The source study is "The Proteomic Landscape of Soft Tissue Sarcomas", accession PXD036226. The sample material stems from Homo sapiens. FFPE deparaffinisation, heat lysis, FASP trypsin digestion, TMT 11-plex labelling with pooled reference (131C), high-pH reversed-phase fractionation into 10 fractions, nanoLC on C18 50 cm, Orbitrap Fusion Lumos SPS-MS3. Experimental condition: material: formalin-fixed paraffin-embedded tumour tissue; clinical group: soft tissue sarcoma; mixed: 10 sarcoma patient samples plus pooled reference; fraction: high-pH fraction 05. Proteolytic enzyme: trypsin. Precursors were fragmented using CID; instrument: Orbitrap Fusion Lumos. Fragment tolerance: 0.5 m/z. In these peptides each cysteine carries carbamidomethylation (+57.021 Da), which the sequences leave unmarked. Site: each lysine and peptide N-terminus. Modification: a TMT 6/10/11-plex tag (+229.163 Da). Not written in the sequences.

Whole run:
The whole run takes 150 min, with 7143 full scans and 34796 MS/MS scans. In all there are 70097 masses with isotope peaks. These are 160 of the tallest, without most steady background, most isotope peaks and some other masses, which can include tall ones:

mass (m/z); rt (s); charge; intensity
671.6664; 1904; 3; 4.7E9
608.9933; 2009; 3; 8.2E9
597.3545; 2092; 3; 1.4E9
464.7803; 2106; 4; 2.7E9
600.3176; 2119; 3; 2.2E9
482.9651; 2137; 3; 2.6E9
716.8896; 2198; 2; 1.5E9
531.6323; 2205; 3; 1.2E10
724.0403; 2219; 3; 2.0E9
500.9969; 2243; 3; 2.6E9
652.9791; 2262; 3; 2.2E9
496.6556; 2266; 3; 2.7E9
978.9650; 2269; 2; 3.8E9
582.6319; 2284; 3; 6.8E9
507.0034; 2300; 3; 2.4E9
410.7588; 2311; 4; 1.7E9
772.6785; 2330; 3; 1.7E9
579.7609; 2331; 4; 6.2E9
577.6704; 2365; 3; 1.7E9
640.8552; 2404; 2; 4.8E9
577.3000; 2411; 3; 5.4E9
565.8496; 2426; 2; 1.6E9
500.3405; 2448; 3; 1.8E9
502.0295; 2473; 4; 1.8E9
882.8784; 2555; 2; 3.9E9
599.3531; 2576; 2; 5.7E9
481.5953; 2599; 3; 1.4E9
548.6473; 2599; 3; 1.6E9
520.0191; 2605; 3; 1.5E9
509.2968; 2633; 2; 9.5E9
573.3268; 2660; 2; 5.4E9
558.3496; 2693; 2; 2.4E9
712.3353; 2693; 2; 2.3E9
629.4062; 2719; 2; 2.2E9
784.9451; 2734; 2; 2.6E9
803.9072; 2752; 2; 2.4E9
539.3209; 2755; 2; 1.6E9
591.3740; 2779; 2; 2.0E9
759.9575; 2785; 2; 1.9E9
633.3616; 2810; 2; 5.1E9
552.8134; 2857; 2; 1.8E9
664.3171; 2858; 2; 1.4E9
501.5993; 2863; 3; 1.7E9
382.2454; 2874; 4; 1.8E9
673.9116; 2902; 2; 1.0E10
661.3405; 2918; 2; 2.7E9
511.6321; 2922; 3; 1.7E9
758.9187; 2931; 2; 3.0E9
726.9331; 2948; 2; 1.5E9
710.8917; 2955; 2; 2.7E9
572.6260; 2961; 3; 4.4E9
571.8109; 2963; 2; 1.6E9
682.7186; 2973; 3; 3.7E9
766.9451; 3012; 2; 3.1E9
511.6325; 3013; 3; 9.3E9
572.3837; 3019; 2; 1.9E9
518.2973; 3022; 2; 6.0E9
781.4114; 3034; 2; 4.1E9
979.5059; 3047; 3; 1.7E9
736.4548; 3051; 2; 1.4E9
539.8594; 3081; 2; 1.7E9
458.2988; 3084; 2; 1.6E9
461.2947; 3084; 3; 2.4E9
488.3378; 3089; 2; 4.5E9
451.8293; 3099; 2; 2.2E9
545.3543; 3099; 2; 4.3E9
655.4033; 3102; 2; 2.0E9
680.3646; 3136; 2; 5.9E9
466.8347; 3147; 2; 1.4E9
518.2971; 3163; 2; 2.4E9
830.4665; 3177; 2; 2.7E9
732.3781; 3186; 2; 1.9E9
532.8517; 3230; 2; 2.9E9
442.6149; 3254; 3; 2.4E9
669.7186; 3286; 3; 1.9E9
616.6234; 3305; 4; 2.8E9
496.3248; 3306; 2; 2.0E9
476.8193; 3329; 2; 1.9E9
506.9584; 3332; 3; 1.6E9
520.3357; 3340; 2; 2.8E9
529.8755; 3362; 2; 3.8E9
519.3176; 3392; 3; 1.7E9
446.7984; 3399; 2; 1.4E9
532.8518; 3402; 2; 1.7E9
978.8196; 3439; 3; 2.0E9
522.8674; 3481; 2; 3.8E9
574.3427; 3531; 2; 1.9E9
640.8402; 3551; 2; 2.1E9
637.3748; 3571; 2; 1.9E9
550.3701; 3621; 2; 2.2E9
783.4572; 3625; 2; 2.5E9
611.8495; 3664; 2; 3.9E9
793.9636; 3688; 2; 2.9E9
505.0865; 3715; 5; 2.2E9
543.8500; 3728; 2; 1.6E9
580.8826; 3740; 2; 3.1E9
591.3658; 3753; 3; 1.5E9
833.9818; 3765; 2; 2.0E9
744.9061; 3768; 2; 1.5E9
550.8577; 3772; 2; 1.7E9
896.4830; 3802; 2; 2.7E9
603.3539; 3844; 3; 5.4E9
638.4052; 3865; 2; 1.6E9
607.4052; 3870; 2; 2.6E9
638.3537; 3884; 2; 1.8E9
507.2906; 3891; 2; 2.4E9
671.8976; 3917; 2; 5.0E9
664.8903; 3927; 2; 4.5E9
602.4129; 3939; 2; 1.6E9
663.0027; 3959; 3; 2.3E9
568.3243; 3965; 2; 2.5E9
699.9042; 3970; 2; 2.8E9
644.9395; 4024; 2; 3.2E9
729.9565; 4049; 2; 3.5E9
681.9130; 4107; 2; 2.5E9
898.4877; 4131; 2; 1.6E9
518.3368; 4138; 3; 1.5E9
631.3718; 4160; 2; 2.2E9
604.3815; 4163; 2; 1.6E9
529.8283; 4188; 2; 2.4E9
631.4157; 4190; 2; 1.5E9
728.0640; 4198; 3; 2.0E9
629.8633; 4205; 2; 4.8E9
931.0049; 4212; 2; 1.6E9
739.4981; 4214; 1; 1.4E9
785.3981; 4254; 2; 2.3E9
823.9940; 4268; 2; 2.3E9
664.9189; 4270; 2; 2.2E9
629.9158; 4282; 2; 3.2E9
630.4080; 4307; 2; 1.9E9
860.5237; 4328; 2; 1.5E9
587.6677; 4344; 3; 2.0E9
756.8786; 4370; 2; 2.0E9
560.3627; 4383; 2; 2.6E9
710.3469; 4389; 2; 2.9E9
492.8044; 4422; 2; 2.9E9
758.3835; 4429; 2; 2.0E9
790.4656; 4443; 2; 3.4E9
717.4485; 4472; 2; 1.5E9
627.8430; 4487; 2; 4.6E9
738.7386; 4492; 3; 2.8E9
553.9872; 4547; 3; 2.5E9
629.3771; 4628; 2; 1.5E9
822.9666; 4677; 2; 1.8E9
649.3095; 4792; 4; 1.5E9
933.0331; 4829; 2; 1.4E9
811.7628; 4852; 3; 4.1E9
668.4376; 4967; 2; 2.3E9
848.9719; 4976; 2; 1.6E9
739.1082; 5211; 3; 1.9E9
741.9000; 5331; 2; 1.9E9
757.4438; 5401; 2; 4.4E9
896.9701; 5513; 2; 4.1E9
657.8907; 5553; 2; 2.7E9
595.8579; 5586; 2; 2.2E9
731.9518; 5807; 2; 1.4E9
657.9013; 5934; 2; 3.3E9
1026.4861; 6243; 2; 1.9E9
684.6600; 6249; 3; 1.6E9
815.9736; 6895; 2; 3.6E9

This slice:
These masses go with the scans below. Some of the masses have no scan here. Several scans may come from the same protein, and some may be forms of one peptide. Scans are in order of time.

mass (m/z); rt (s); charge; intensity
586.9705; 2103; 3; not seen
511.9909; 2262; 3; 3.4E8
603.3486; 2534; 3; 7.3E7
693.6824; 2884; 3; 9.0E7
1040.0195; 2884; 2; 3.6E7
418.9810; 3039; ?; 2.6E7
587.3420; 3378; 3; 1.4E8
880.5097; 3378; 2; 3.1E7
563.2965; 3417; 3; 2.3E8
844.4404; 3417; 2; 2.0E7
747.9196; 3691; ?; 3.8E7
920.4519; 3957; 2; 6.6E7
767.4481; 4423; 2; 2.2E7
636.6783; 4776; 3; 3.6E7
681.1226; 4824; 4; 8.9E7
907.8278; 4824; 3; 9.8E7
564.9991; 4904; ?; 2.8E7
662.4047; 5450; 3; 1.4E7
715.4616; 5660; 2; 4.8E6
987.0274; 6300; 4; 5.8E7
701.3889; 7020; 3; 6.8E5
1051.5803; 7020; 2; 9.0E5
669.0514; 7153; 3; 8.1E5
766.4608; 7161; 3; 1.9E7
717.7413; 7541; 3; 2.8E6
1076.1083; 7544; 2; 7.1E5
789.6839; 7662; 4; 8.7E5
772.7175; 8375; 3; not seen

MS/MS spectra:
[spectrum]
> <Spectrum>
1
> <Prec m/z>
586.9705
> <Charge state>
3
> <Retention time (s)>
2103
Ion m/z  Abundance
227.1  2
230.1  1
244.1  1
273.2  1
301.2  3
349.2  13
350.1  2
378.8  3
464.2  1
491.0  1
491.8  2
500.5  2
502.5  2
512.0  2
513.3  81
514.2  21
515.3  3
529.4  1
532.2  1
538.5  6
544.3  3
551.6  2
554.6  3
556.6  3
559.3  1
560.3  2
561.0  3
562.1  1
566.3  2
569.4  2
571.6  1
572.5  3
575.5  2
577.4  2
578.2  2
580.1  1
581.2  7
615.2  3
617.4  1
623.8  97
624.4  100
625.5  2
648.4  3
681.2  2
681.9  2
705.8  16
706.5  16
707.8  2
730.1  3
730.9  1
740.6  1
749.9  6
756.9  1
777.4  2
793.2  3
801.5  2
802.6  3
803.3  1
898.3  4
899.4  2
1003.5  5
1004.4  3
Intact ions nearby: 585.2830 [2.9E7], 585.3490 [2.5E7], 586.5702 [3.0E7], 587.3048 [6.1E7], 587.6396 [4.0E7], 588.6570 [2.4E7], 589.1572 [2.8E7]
Rank 1: APDSRPEEALDSSR, confident
Fragment ions:
301.2 b1
349.2 y3
350.1 y3 13C
378.8 b5++
513.3 b3
514.2 b3 13C
623.8 y11++
705.8 b11++
730.1 y13++
1003.5 y9
1004.4 y9 13C

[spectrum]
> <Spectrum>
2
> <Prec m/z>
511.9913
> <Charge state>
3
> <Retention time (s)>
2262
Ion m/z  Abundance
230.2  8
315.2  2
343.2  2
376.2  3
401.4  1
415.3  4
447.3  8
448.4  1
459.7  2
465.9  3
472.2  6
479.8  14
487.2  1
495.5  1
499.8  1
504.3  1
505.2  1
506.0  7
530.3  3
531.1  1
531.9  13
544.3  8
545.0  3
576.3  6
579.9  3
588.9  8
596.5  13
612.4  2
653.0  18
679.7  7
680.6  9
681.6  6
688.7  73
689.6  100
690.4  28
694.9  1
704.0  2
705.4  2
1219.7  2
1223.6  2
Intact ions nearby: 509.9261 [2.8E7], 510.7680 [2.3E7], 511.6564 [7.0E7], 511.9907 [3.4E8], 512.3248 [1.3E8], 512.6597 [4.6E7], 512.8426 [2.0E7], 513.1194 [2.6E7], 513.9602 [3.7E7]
Rank 1: LEKEEAK, confident
Fragment ions:
343.2 b1
376.2 y1
415.3 b3++
447.3 y2
448.4 y2 13C
472.2 b2
479.8 b4++
506.0 parent-H2O+++
531.9 y5++
544.3 b5++
576.3 y3
579.9 b6++
596.5 y6++
705.4 y4

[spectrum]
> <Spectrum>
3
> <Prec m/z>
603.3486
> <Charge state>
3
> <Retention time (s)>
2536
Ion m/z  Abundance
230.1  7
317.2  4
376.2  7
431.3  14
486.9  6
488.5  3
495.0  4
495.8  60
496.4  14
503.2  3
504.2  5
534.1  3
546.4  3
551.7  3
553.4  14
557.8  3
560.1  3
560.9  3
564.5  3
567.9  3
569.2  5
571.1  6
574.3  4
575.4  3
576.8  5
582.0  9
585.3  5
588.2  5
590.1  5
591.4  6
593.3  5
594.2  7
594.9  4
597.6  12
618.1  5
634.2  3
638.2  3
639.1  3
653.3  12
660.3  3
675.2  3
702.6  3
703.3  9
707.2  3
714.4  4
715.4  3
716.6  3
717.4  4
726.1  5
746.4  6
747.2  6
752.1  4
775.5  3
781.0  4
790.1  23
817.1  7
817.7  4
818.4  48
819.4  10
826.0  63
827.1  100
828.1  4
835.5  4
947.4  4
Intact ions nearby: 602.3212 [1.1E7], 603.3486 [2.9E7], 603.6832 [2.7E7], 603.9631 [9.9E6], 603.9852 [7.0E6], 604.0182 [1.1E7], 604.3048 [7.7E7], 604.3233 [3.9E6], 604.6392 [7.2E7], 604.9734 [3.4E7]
Rank 1: SWAEDEKQK, confident
Fragment ions:
317.2 b1
376.2 y1
431.3 y3++
495.8 y4++
503.2 b2
504.2 y2
546.4 a3
553.4 y5++
574.3 b3
597.6 parent-H2O+++
653.3 y7++ or b7++
703.3 b4
818.4 b5
819.4 b5 13C
947.4 b6

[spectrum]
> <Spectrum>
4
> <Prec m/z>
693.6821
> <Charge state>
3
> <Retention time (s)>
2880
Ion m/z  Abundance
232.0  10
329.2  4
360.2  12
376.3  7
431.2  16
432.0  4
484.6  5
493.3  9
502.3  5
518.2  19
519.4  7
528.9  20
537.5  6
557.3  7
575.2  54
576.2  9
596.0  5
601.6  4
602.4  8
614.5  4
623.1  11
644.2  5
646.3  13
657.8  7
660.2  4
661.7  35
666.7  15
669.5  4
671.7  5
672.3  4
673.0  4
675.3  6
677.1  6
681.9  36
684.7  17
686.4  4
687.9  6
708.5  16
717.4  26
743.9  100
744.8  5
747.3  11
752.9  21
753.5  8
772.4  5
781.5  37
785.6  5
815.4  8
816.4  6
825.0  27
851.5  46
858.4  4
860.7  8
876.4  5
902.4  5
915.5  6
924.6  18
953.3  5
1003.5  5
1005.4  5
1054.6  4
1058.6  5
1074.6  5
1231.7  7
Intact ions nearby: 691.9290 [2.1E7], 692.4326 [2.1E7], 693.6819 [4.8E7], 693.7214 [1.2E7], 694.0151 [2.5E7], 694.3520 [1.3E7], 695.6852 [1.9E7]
Rank 1: AGN[Deamidated]SLAASTAEETAGSAQGR, fairly confident
Fragment ions:
232.0 y2
360.2 y3
431.2 y4
518.2 y5
528.9 b10-H2O++
557.3 y6-H2O
575.2 y6
576.2 y6 13C
602.4 b11++
646.3 y7
657.8 b12-H2O++
666.7 b12++
708.5 b13-H2O++
717.4 b13++
743.9 b14-H2O++
747.3 y8
752.9 b14++
772.4 b15-H2O++
781.5 b15++
815.4 b7
825.0 b16++
851.5 b17-H2O++
858.4 y9-H2O
876.4 y9
902.4 b8
915.5 b18-H2O++
924.6 b18++
1003.5 b9
1005.4 y10
1074.6 b10

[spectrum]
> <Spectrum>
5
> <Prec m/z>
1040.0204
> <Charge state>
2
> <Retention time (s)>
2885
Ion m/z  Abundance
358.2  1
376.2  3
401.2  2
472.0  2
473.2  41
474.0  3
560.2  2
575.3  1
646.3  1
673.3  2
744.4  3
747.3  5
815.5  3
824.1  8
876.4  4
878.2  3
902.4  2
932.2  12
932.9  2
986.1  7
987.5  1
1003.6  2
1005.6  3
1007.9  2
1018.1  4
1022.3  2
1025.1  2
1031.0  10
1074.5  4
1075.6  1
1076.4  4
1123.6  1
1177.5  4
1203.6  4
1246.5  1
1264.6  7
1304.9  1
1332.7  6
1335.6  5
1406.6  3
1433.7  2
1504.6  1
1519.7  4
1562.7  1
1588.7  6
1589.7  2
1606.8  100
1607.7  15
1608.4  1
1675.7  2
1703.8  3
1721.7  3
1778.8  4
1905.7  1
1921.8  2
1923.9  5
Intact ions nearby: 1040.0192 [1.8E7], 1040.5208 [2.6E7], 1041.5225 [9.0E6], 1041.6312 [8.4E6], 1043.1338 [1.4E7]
The same neutral mass as scan 4, at another charge and at about the same time. The peaks in common include scan 4's b7, b8, b10, y6, y7, y8, y9 and y10.
Rank 1: AGN[Deamidated]SLAASTAEETAGSAQGR, confident
Fragment ions:
473.2 b3
474.0 b3 13C
575.3 y6
646.3 y7
673.3 b5
744.4 b6
747.3 y8
815.5 b7
876.4 y9
902.4 b8
1005.6 y10
1031.0 parent-H2O++
1074.5 b10
1075.6 b10 13C
1076.4 y11
1177.5 y12
1203.6 b11
1264.6 y13
1332.7 b12
1335.6 y14
1406.6 y15
1433.7 b13
1519.7 y16
1588.7 y17-H2O
1606.8 y17
1607.7 y17 13C
1703.8 y18-H2O
1721.7 y18
1778.8 y19

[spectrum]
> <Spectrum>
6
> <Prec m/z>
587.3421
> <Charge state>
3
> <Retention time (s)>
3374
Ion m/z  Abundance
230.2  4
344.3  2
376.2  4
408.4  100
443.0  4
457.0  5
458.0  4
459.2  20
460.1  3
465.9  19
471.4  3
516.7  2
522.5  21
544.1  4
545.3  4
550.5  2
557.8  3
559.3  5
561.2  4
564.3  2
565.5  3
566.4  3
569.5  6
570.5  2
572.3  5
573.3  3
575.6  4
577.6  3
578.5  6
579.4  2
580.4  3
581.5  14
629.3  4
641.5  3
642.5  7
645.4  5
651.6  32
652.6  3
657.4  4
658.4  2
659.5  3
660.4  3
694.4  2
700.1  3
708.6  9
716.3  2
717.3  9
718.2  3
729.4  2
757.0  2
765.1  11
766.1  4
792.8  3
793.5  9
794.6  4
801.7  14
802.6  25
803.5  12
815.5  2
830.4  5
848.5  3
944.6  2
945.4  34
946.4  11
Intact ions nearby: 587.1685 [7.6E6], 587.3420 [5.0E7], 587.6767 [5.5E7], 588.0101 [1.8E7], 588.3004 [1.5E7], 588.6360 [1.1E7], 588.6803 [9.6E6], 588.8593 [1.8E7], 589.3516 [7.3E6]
Rank 1: NDEELN[Deamidated]KLLGR, confident
Fragment ions:
344.3 b1
408.4 y5++
459.2 b2
460.1 b2 13C
465.9 y6++
522.5 y7++
581.5 parent-H2O+++
651.6 y9++
708.6 b8++
717.3 b4
718.2 b4 13C
765.1 b9++
793.5 b10++
815.5 y5
830.4 b5
945.4 b6
946.4 b6 13C

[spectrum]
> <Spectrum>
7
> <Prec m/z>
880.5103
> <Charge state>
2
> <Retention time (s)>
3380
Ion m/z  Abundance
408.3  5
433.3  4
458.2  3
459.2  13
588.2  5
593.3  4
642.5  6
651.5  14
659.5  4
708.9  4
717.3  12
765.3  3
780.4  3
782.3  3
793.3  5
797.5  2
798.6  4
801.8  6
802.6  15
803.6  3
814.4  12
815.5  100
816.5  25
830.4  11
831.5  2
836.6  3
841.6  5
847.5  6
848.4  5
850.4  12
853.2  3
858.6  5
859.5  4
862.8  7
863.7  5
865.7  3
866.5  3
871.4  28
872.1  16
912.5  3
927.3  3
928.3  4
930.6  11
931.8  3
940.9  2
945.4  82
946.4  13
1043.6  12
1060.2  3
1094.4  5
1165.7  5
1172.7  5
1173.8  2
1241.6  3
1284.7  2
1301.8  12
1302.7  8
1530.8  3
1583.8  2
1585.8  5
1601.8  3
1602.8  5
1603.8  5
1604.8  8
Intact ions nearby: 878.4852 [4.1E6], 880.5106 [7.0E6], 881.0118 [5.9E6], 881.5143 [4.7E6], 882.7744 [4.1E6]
The same neutral mass as scan 6, at another charge and at about the same time. The peaks in common include scan 6's b2, b4, b5, b6, y5, y5++ and y9++.
Rank 1: NDEELN[Deamidated]KLLGR, confident
Fragment ions:
408.3 y5++
458.2 y4
459.2 b2
588.2 b3
651.5 y9++
717.3 b4
815.5 y5
816.5 y5 13C
830.4 b5
831.5 b5 13C
871.4 parent-H2O++
912.5 y6-H2O
927.3 b6-H2O
928.3 b6-NH3
930.6 y6
931.8 y6 13C
945.4 b6
946.4 b6 13C
1043.6 y7
1172.7 y8
1173.8 y8 13C
1301.8 y9
1302.7 b7
1585.8 b10

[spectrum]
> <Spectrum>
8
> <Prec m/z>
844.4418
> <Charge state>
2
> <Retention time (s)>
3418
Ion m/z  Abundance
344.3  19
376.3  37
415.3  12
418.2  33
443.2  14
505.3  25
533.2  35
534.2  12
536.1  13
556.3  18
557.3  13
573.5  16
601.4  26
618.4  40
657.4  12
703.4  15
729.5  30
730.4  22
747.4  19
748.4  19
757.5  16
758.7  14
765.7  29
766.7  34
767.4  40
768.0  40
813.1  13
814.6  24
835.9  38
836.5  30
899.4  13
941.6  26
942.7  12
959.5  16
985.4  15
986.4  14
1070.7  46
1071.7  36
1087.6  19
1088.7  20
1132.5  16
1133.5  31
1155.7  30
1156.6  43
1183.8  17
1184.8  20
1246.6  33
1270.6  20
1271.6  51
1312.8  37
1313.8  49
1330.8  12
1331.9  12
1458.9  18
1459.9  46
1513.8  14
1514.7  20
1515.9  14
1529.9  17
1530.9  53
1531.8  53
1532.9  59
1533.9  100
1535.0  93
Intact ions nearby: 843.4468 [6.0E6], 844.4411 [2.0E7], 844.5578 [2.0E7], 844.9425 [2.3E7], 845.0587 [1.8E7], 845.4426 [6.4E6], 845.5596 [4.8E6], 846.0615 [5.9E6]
Rank 1: NVLFSHLDDNER, fairly confident
Fragment ions:
344.3 b1
415.3 a2
418.2 y3
443.2 b2
533.2 y4
534.2 y4 13C
556.3 b3
703.4 b4
757.5 b11++
835.9 parent-H2O++
985.4 y8
1132.5 y9
1155.7 b8
1270.6 b9
1513.8 b11

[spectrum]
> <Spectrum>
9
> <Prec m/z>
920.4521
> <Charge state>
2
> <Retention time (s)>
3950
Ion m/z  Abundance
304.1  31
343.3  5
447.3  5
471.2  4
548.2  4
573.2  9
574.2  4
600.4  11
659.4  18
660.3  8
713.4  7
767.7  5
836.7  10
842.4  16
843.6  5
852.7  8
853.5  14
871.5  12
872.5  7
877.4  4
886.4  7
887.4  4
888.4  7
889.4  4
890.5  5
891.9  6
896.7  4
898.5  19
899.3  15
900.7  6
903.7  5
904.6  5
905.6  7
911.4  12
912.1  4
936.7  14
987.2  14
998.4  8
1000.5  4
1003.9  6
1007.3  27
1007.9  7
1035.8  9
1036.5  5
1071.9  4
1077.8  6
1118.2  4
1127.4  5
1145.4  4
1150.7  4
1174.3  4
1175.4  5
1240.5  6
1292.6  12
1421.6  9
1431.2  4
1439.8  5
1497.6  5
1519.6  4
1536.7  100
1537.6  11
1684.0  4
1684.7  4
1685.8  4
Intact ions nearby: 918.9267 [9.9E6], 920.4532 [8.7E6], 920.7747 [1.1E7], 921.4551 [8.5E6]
Rank 1: LQELEGTYEEN[Deamidated]ER, confident
Fragment ions:
304.1 y2
343.3 b1
471.2 b2
548.2 y4
600.4 b3
713.4 b4
842.4 b5
843.6 b5 13C
871.5 a6
911.4 parent-H2O++
998.4 y8
1000.5 b7
1127.4 y9
1240.5 y10
1292.6 b9
1421.6 b10
1497.6 y12
1519.6 b11-NH3
1536.7 b11
1537.6 b11 13C

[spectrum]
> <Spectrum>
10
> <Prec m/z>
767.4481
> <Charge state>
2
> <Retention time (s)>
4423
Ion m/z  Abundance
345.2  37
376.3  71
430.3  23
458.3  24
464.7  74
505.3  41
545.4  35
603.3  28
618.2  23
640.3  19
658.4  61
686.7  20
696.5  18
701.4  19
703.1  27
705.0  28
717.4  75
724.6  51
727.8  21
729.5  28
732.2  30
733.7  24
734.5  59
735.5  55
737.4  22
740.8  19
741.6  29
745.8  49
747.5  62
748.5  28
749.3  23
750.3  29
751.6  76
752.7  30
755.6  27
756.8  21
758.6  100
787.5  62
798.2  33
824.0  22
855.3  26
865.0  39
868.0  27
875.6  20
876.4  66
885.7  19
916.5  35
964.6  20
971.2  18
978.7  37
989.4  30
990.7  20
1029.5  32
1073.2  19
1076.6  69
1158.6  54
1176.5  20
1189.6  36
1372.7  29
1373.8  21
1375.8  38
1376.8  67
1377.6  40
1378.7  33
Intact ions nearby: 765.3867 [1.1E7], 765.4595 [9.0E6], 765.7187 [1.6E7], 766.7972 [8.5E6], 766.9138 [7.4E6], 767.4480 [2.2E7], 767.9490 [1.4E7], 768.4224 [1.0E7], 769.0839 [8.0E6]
Rank 1: DLSLEEIQ[Deamidated]K, confident
Fragment ions:
345.2 b1
376.3 y1
430.3 a2
458.3 b2
505.3 y2
545.4 b3
658.4 b4
729.5 y4-H2O
747.5 y4
748.5 y4 13C
758.6 parent-H2O++
787.5 b5
876.4 y5
916.5 b6
1029.5 b7
1076.6 y7
1158.6 b8
1189.6 y8

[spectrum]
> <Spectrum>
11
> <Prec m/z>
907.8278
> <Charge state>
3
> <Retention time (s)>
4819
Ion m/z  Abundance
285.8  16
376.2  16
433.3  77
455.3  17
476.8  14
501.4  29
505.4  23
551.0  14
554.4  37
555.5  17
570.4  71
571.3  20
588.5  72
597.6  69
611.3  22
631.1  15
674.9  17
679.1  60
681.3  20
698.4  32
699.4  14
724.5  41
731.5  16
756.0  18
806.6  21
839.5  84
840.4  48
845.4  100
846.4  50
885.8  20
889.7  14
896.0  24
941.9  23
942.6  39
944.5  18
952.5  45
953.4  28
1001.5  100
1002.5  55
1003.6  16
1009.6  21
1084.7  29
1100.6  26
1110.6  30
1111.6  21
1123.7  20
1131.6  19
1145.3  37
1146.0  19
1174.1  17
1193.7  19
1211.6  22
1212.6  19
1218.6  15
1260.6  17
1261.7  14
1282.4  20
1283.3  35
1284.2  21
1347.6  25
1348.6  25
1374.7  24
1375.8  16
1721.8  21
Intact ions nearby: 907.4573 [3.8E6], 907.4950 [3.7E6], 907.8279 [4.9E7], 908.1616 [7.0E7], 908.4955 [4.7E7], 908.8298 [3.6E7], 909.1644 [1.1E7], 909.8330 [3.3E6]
Rank 1: GPAVGIDLGTTYSCVGVFQHGK, confident
Fragment ions:
285.8 y3++
376.2 y1
433.3 y2
455.3 b3
476.8 b8++
501.4 y7++
505.4 b9++
551.0 y8++
554.4 b4
555.5 b4 13C
570.4 y3
571.3 y3 13C
597.6 b11-H2O++
611.3 b5
631.1 y9++
679.1 b12-H2O++
681.3 y4-NH3
698.4 y4
699.4 y4 13C
724.5 b6
731.5 b13++
756.0 y11++
806.6 y12++
839.5 b7
840.4 b7 13C
845.4 y5
846.4 y5 13C
885.8 y14++
889.7 b16++
941.9 y15++
944.5 y6
952.5 b8
953.4 b8 13C
1001.5 y7
1002.5 y7 13C
1009.6 b9
1084.7 y18++
1100.6 y8
1110.6 b10
1111.6 b10 13C
1145.3 b20++
1193.7 b11-H2O
1211.6 b11
1212.6 b11 13C
1218.6 y21++
1260.6 y9
1261.7 y9 13C
1347.6 y10
1348.6 y10 13C
1374.7 b12
1375.8 b12 13C

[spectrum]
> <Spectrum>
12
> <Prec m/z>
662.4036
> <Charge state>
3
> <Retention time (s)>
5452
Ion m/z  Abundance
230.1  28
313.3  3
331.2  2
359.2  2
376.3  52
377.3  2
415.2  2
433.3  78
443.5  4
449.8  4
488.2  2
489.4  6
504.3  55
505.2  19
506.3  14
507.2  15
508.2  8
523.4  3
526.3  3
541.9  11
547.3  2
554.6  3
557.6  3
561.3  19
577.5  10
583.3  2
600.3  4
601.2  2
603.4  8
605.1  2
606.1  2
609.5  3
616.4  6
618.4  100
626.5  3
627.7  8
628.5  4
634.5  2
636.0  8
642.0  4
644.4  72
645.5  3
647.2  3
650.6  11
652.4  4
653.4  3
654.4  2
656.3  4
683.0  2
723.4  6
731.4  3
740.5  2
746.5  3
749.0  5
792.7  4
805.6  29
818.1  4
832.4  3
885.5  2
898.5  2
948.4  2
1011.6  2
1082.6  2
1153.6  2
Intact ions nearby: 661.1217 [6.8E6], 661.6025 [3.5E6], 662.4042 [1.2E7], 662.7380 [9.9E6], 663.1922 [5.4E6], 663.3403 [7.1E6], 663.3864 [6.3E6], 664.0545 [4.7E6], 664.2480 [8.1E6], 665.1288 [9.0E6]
Rank 1: QLQADILAATQNLK, fairly confident
Fragment ions:
376.3 y1
377.3 y1 13C
489.4 y2
541.9 b8++
577.5 b9++
603.4 y3
627.7 b10++
652.4 b4-H2O
731.4 y4
805.6 b13++ or y13-H2O++
832.4 y5
898.5 b6
1011.6 b7
1082.6 b8
1153.6 b9

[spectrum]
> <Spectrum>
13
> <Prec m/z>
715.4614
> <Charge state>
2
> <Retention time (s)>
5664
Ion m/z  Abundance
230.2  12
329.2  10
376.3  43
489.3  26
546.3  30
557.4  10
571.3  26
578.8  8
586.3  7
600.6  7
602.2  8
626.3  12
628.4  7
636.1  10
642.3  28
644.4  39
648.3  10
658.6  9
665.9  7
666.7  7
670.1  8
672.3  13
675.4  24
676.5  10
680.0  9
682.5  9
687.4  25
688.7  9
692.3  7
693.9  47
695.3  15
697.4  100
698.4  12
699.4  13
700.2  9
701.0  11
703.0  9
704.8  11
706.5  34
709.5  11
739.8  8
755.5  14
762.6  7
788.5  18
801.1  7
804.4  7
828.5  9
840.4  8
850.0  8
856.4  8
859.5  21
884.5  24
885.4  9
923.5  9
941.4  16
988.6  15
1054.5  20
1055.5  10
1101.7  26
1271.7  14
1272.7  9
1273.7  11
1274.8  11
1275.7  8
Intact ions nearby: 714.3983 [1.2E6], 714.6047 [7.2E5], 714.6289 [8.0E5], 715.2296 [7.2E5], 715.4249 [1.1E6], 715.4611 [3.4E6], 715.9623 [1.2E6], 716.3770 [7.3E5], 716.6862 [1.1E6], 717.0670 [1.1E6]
Rank 1: VLAEVEALK, tentative
Fragment ions:
329.2 b1
376.3 y1
489.3 y2
642.3 b4
706.5 parent-H2O++
788.5 y5
923.5 b7-H2O
941.4 b7
988.6 y7
1054.5 b8
1055.5 b8 13C
1101.7 y8

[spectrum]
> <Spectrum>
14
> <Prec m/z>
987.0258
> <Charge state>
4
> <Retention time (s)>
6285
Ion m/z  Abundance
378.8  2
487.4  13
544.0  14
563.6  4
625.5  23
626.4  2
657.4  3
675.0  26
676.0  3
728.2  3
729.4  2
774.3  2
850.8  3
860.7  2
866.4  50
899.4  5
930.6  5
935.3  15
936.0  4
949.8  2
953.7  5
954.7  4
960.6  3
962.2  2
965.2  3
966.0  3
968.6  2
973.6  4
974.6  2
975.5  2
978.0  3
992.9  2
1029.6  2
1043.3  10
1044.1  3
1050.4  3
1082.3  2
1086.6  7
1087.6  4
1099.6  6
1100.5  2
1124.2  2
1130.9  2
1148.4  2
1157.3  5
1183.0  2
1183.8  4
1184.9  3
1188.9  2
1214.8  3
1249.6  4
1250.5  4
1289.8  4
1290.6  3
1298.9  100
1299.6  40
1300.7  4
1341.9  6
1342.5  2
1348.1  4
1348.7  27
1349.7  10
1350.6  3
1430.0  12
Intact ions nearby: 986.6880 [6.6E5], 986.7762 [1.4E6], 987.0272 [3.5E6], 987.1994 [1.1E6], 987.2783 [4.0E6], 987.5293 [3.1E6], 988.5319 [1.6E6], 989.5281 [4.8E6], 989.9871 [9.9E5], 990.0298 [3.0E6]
Rank 1: GSITSVQAIYVPADDLTDPAPATTFAHLDATTVLSR selected as M+1, doubtful
Fragment ions:
487.4 b3
544.0 b9++
625.5 b10++
657.4 b5-H2O
675.0 b11++
866.4 y25+++
935.3 y18++
973.6 b8
974.6 b8 13C
1043.3 y20++
1086.6 b9
1087.6 b9 13C
1099.6 y21++
1157.3 y22++
1183.8 y11
1184.9 y11 13C
1214.8 y23++
1249.6 b10
1250.5 b10 13C
1298.9 y25++
1348.1 y26++
1348.7 b11
1349.7 b11 13C
1430.0 y27++

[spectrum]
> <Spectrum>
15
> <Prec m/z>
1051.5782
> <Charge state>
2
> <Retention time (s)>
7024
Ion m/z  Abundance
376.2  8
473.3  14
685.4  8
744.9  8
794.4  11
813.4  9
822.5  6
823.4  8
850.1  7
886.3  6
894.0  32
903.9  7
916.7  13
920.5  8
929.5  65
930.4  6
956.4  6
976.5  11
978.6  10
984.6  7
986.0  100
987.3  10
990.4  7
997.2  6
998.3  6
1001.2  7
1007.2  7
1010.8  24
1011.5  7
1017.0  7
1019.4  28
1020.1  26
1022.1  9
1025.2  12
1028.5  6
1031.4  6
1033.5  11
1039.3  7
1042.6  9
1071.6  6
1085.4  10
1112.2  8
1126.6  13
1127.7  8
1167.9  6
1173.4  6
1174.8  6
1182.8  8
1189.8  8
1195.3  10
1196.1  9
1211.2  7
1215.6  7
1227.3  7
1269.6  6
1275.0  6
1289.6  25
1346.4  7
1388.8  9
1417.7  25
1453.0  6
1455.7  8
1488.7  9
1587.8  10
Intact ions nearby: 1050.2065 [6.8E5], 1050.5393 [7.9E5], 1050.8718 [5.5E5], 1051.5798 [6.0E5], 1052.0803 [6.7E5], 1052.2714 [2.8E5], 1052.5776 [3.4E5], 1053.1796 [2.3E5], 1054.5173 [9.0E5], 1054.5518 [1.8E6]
Rank 1: SINPDEAVAYGAAVQAAIL, fairly confident
Fragment ions:
685.4 y7
813.4 y9
956.4 b7
976.5 y10
1042.6 parent-H2O++
1126.6 b9
1127.7 b9 13C
1289.6 b10
1417.7 b12
1488.7 b13
1587.8 b14

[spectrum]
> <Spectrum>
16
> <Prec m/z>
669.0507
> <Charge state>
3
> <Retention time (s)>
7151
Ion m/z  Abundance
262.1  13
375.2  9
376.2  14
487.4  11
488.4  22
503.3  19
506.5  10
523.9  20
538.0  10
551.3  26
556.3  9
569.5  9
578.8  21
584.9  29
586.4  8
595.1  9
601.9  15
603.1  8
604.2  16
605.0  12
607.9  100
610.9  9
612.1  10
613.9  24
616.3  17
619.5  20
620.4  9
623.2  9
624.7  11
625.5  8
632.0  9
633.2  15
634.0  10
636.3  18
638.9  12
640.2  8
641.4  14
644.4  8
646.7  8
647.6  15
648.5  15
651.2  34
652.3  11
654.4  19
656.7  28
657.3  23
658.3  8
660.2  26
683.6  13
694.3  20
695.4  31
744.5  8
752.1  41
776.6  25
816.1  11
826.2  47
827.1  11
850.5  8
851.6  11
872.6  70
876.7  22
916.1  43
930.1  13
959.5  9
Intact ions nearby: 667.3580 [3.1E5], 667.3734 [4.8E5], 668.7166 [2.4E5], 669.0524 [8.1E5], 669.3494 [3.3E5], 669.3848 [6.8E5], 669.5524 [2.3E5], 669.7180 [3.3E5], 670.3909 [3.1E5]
Rank 1: YTSLPALADDILQLSR, fairly confident
Fragment ions:
262.1 y2
375.2 y3
503.3 y4
523.9 b8++
607.9 y11++
616.3 y5
638.9 b10++
694.3 b4
695.4 b11++
752.1 b12++
816.1 b13++
872.6 b14++
916.1 b15++
959.5 y8

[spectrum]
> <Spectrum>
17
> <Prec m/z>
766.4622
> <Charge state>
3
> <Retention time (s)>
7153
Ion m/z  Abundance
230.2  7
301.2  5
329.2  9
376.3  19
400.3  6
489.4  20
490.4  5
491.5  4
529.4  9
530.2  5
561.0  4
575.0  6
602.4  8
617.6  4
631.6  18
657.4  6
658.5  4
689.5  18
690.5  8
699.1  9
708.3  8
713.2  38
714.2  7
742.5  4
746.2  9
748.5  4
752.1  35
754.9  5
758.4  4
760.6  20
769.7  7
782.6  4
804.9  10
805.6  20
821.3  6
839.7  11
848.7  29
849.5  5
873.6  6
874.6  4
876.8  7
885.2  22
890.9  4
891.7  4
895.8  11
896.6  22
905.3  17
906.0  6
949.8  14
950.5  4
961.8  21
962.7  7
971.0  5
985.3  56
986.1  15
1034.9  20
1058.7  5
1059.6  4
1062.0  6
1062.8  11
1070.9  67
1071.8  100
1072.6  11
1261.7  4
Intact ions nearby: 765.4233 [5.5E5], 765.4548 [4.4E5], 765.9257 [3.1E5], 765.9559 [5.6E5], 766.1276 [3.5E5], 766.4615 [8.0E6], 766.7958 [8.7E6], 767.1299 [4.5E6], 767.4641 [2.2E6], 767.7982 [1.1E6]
Rank 1: unassigned

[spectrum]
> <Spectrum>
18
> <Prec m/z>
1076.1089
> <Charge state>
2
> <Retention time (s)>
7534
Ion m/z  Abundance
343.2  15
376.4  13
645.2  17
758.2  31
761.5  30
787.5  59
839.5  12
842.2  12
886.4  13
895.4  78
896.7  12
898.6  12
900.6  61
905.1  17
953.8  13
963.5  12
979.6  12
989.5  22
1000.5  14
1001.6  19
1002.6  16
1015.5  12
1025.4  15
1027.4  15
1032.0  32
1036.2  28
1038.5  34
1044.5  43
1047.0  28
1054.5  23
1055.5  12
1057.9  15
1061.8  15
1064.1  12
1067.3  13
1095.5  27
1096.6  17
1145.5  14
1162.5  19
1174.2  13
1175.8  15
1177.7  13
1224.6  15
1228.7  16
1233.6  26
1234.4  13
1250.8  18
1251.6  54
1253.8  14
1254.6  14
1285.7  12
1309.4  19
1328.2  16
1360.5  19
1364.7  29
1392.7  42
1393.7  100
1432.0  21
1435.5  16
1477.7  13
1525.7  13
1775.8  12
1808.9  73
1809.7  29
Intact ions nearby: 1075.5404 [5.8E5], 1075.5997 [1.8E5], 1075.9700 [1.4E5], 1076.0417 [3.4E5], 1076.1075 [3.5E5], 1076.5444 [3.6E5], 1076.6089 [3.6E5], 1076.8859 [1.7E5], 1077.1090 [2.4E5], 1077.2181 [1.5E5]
Rank 1: IPWSEFFDLPSLNK, confident
Fragment ions:
343.2 b1
376.4 y1
787.5 y5
900.6 y6
905.1 y13++
989.5 b6
1015.5 y7
1067.3 parent-H2O++
1162.5 y8
1233.6 b8-H2O
1234.4 b8-H2O 13C
1251.6 b8
1364.7 b9
1525.7 y11
1775.8 b13
1808.9 y13

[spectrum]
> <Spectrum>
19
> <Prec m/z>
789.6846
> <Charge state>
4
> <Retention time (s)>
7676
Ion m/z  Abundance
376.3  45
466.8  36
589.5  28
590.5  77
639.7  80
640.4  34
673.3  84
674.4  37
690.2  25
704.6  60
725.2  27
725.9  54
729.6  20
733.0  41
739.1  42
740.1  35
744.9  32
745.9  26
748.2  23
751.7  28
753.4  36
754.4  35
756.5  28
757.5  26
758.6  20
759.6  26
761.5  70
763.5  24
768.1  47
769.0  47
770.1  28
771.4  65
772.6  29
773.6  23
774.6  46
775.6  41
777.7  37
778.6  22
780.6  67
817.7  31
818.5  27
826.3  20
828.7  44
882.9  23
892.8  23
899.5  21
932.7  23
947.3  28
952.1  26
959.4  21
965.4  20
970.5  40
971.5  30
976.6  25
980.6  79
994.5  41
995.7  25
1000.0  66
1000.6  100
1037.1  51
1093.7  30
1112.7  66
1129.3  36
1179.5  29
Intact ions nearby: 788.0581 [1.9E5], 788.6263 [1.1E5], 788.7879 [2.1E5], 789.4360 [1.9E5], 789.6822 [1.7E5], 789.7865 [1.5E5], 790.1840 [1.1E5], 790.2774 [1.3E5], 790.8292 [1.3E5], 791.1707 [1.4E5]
Rank 1: SLQDIIAILGMDELSEEDKLTVSR + a sodium ion in place of a proton (+21.982 Da) (site open), tentative
Fragment ions:
673.3 b4
674.4 b4 13C
729.6 y17+++
753.4 y18+++ or y11++
761.5 b12++
826.3 b13++
828.7 y20+++
882.9 b14++
899.5 b6
932.7 y6
947.3 y23+++
952.1 y14++
970.5 b7
971.5 b7 13C
980.6 y15++
1037.1 y16++
1093.7 y17++
1112.7 b18++
1129.3 y18++

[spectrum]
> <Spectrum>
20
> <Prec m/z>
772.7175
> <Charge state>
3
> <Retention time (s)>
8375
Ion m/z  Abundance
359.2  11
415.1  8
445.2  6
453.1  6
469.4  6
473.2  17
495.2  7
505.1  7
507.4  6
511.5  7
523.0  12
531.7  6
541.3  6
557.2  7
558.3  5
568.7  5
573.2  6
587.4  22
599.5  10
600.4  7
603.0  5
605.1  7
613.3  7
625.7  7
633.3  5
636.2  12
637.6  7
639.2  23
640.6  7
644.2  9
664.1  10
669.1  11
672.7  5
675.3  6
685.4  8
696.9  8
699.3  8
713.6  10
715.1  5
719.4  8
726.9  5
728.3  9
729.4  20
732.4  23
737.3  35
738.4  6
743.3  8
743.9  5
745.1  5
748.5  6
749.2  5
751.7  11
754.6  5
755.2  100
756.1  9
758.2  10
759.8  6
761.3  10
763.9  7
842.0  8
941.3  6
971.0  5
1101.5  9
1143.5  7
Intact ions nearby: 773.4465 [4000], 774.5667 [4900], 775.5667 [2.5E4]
Rank 1: none found

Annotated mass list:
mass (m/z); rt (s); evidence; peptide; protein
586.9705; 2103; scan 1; APDSRPEEALDSSR; TMEM119
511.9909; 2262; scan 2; LEKEEAK; PRKAR1A
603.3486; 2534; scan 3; SWAEDEKQK; LAMB2
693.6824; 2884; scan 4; AGN[Deamidated]SLAASTAEETAGSAQGR; LAMB2
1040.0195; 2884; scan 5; AGN[Deamidated]SLAASTAEETAGSAQGR; LAMB2
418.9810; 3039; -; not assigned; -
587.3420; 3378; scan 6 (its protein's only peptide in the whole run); NDEELN[Deamidated]KLLGR; H2AC4 (or a close relative) (rests on one peptide)
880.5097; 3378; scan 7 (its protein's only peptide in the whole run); NDEELN[Deamidated]KLLGR; H2AC4 (or a close relative) (rests on one peptide)
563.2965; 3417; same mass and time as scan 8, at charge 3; NVLFSHLDDNER; PRKAR1A
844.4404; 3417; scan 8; NVLFSHLDDNER; PRKAR1A
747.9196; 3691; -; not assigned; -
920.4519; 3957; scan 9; LQELEGTYEEN[Deamidated]ER; LAMB2
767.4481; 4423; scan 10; DLSLEEIQ[Deamidated]K; STMN1 (or a close relative)
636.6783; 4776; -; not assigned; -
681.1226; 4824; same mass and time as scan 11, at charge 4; GPAVGIDLGTTYSCVGVFQHGK; HSPA8
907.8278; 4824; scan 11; GPAVGIDLGTTYSCVGVFQHGK; HSPA8
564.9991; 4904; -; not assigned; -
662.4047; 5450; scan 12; QLQADILAATQNLK; TMEM119
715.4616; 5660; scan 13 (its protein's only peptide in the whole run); VLAEVEALK (uncertain); EGLN2, if the peptide is right (rests on one peptide)
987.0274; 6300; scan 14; GSITSVQAIYVPADDLTDPAPATTFAHLDATTVLSR selected as M+1 (only a guess); ATP5F1B, if the peptide is right
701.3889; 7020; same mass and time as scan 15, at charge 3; SINPDEAVAYGAAVQAAIL; HSPA8 (or a close relative)
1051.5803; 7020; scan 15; SINPDEAVAYGAAVQAAIL; HSPA8 (or a close relative)
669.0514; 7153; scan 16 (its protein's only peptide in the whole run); YTSLPALADDILQLSR; MIGA2 (rests on one peptide)
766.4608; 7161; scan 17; not assigned; -
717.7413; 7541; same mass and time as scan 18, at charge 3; IPWSEFFDLPSLNK; POFUT2
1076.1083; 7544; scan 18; IPWSEFFDLPSLNK; POFUT2
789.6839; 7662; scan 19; SLQDIIAILGMDELSEEDKLTVSR + a sodium ion in place of a proton (+21.982 Da) (site open) (only a guess); ATP5F1B, if the peptide is right
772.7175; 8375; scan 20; not assigned; -

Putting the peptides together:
- Scans 1 and 12: 2 peptides of Transmembrane protein 119 (TMEM119, Q4V9L6). These scans cover residues 157-184 of its 283 residues.
- Scans 2 and 8: 2 peptides of cAMP-dependent protein kinase type I-alpha regulatory subunit (PRKAR1A, P10644). These scans cover residues 57-63 and 135-146 of its 381 residues.
- Scans 3, 4, 5 and 9: 3 peptides of Laminin subunit beta-2 (LAMB2, P55268). These scans cover residues 1595-1603, 1675-1694 and 1752-1764 of its 1798 residues.
- Scans 11 and 15: 2 peptides of Heat shock cognate 71 kDa protein (HSPA8, P11142). These scans cover residues 4-25 and 362-380 of its 646 residues. 1 of the peptides could also come from a close relative.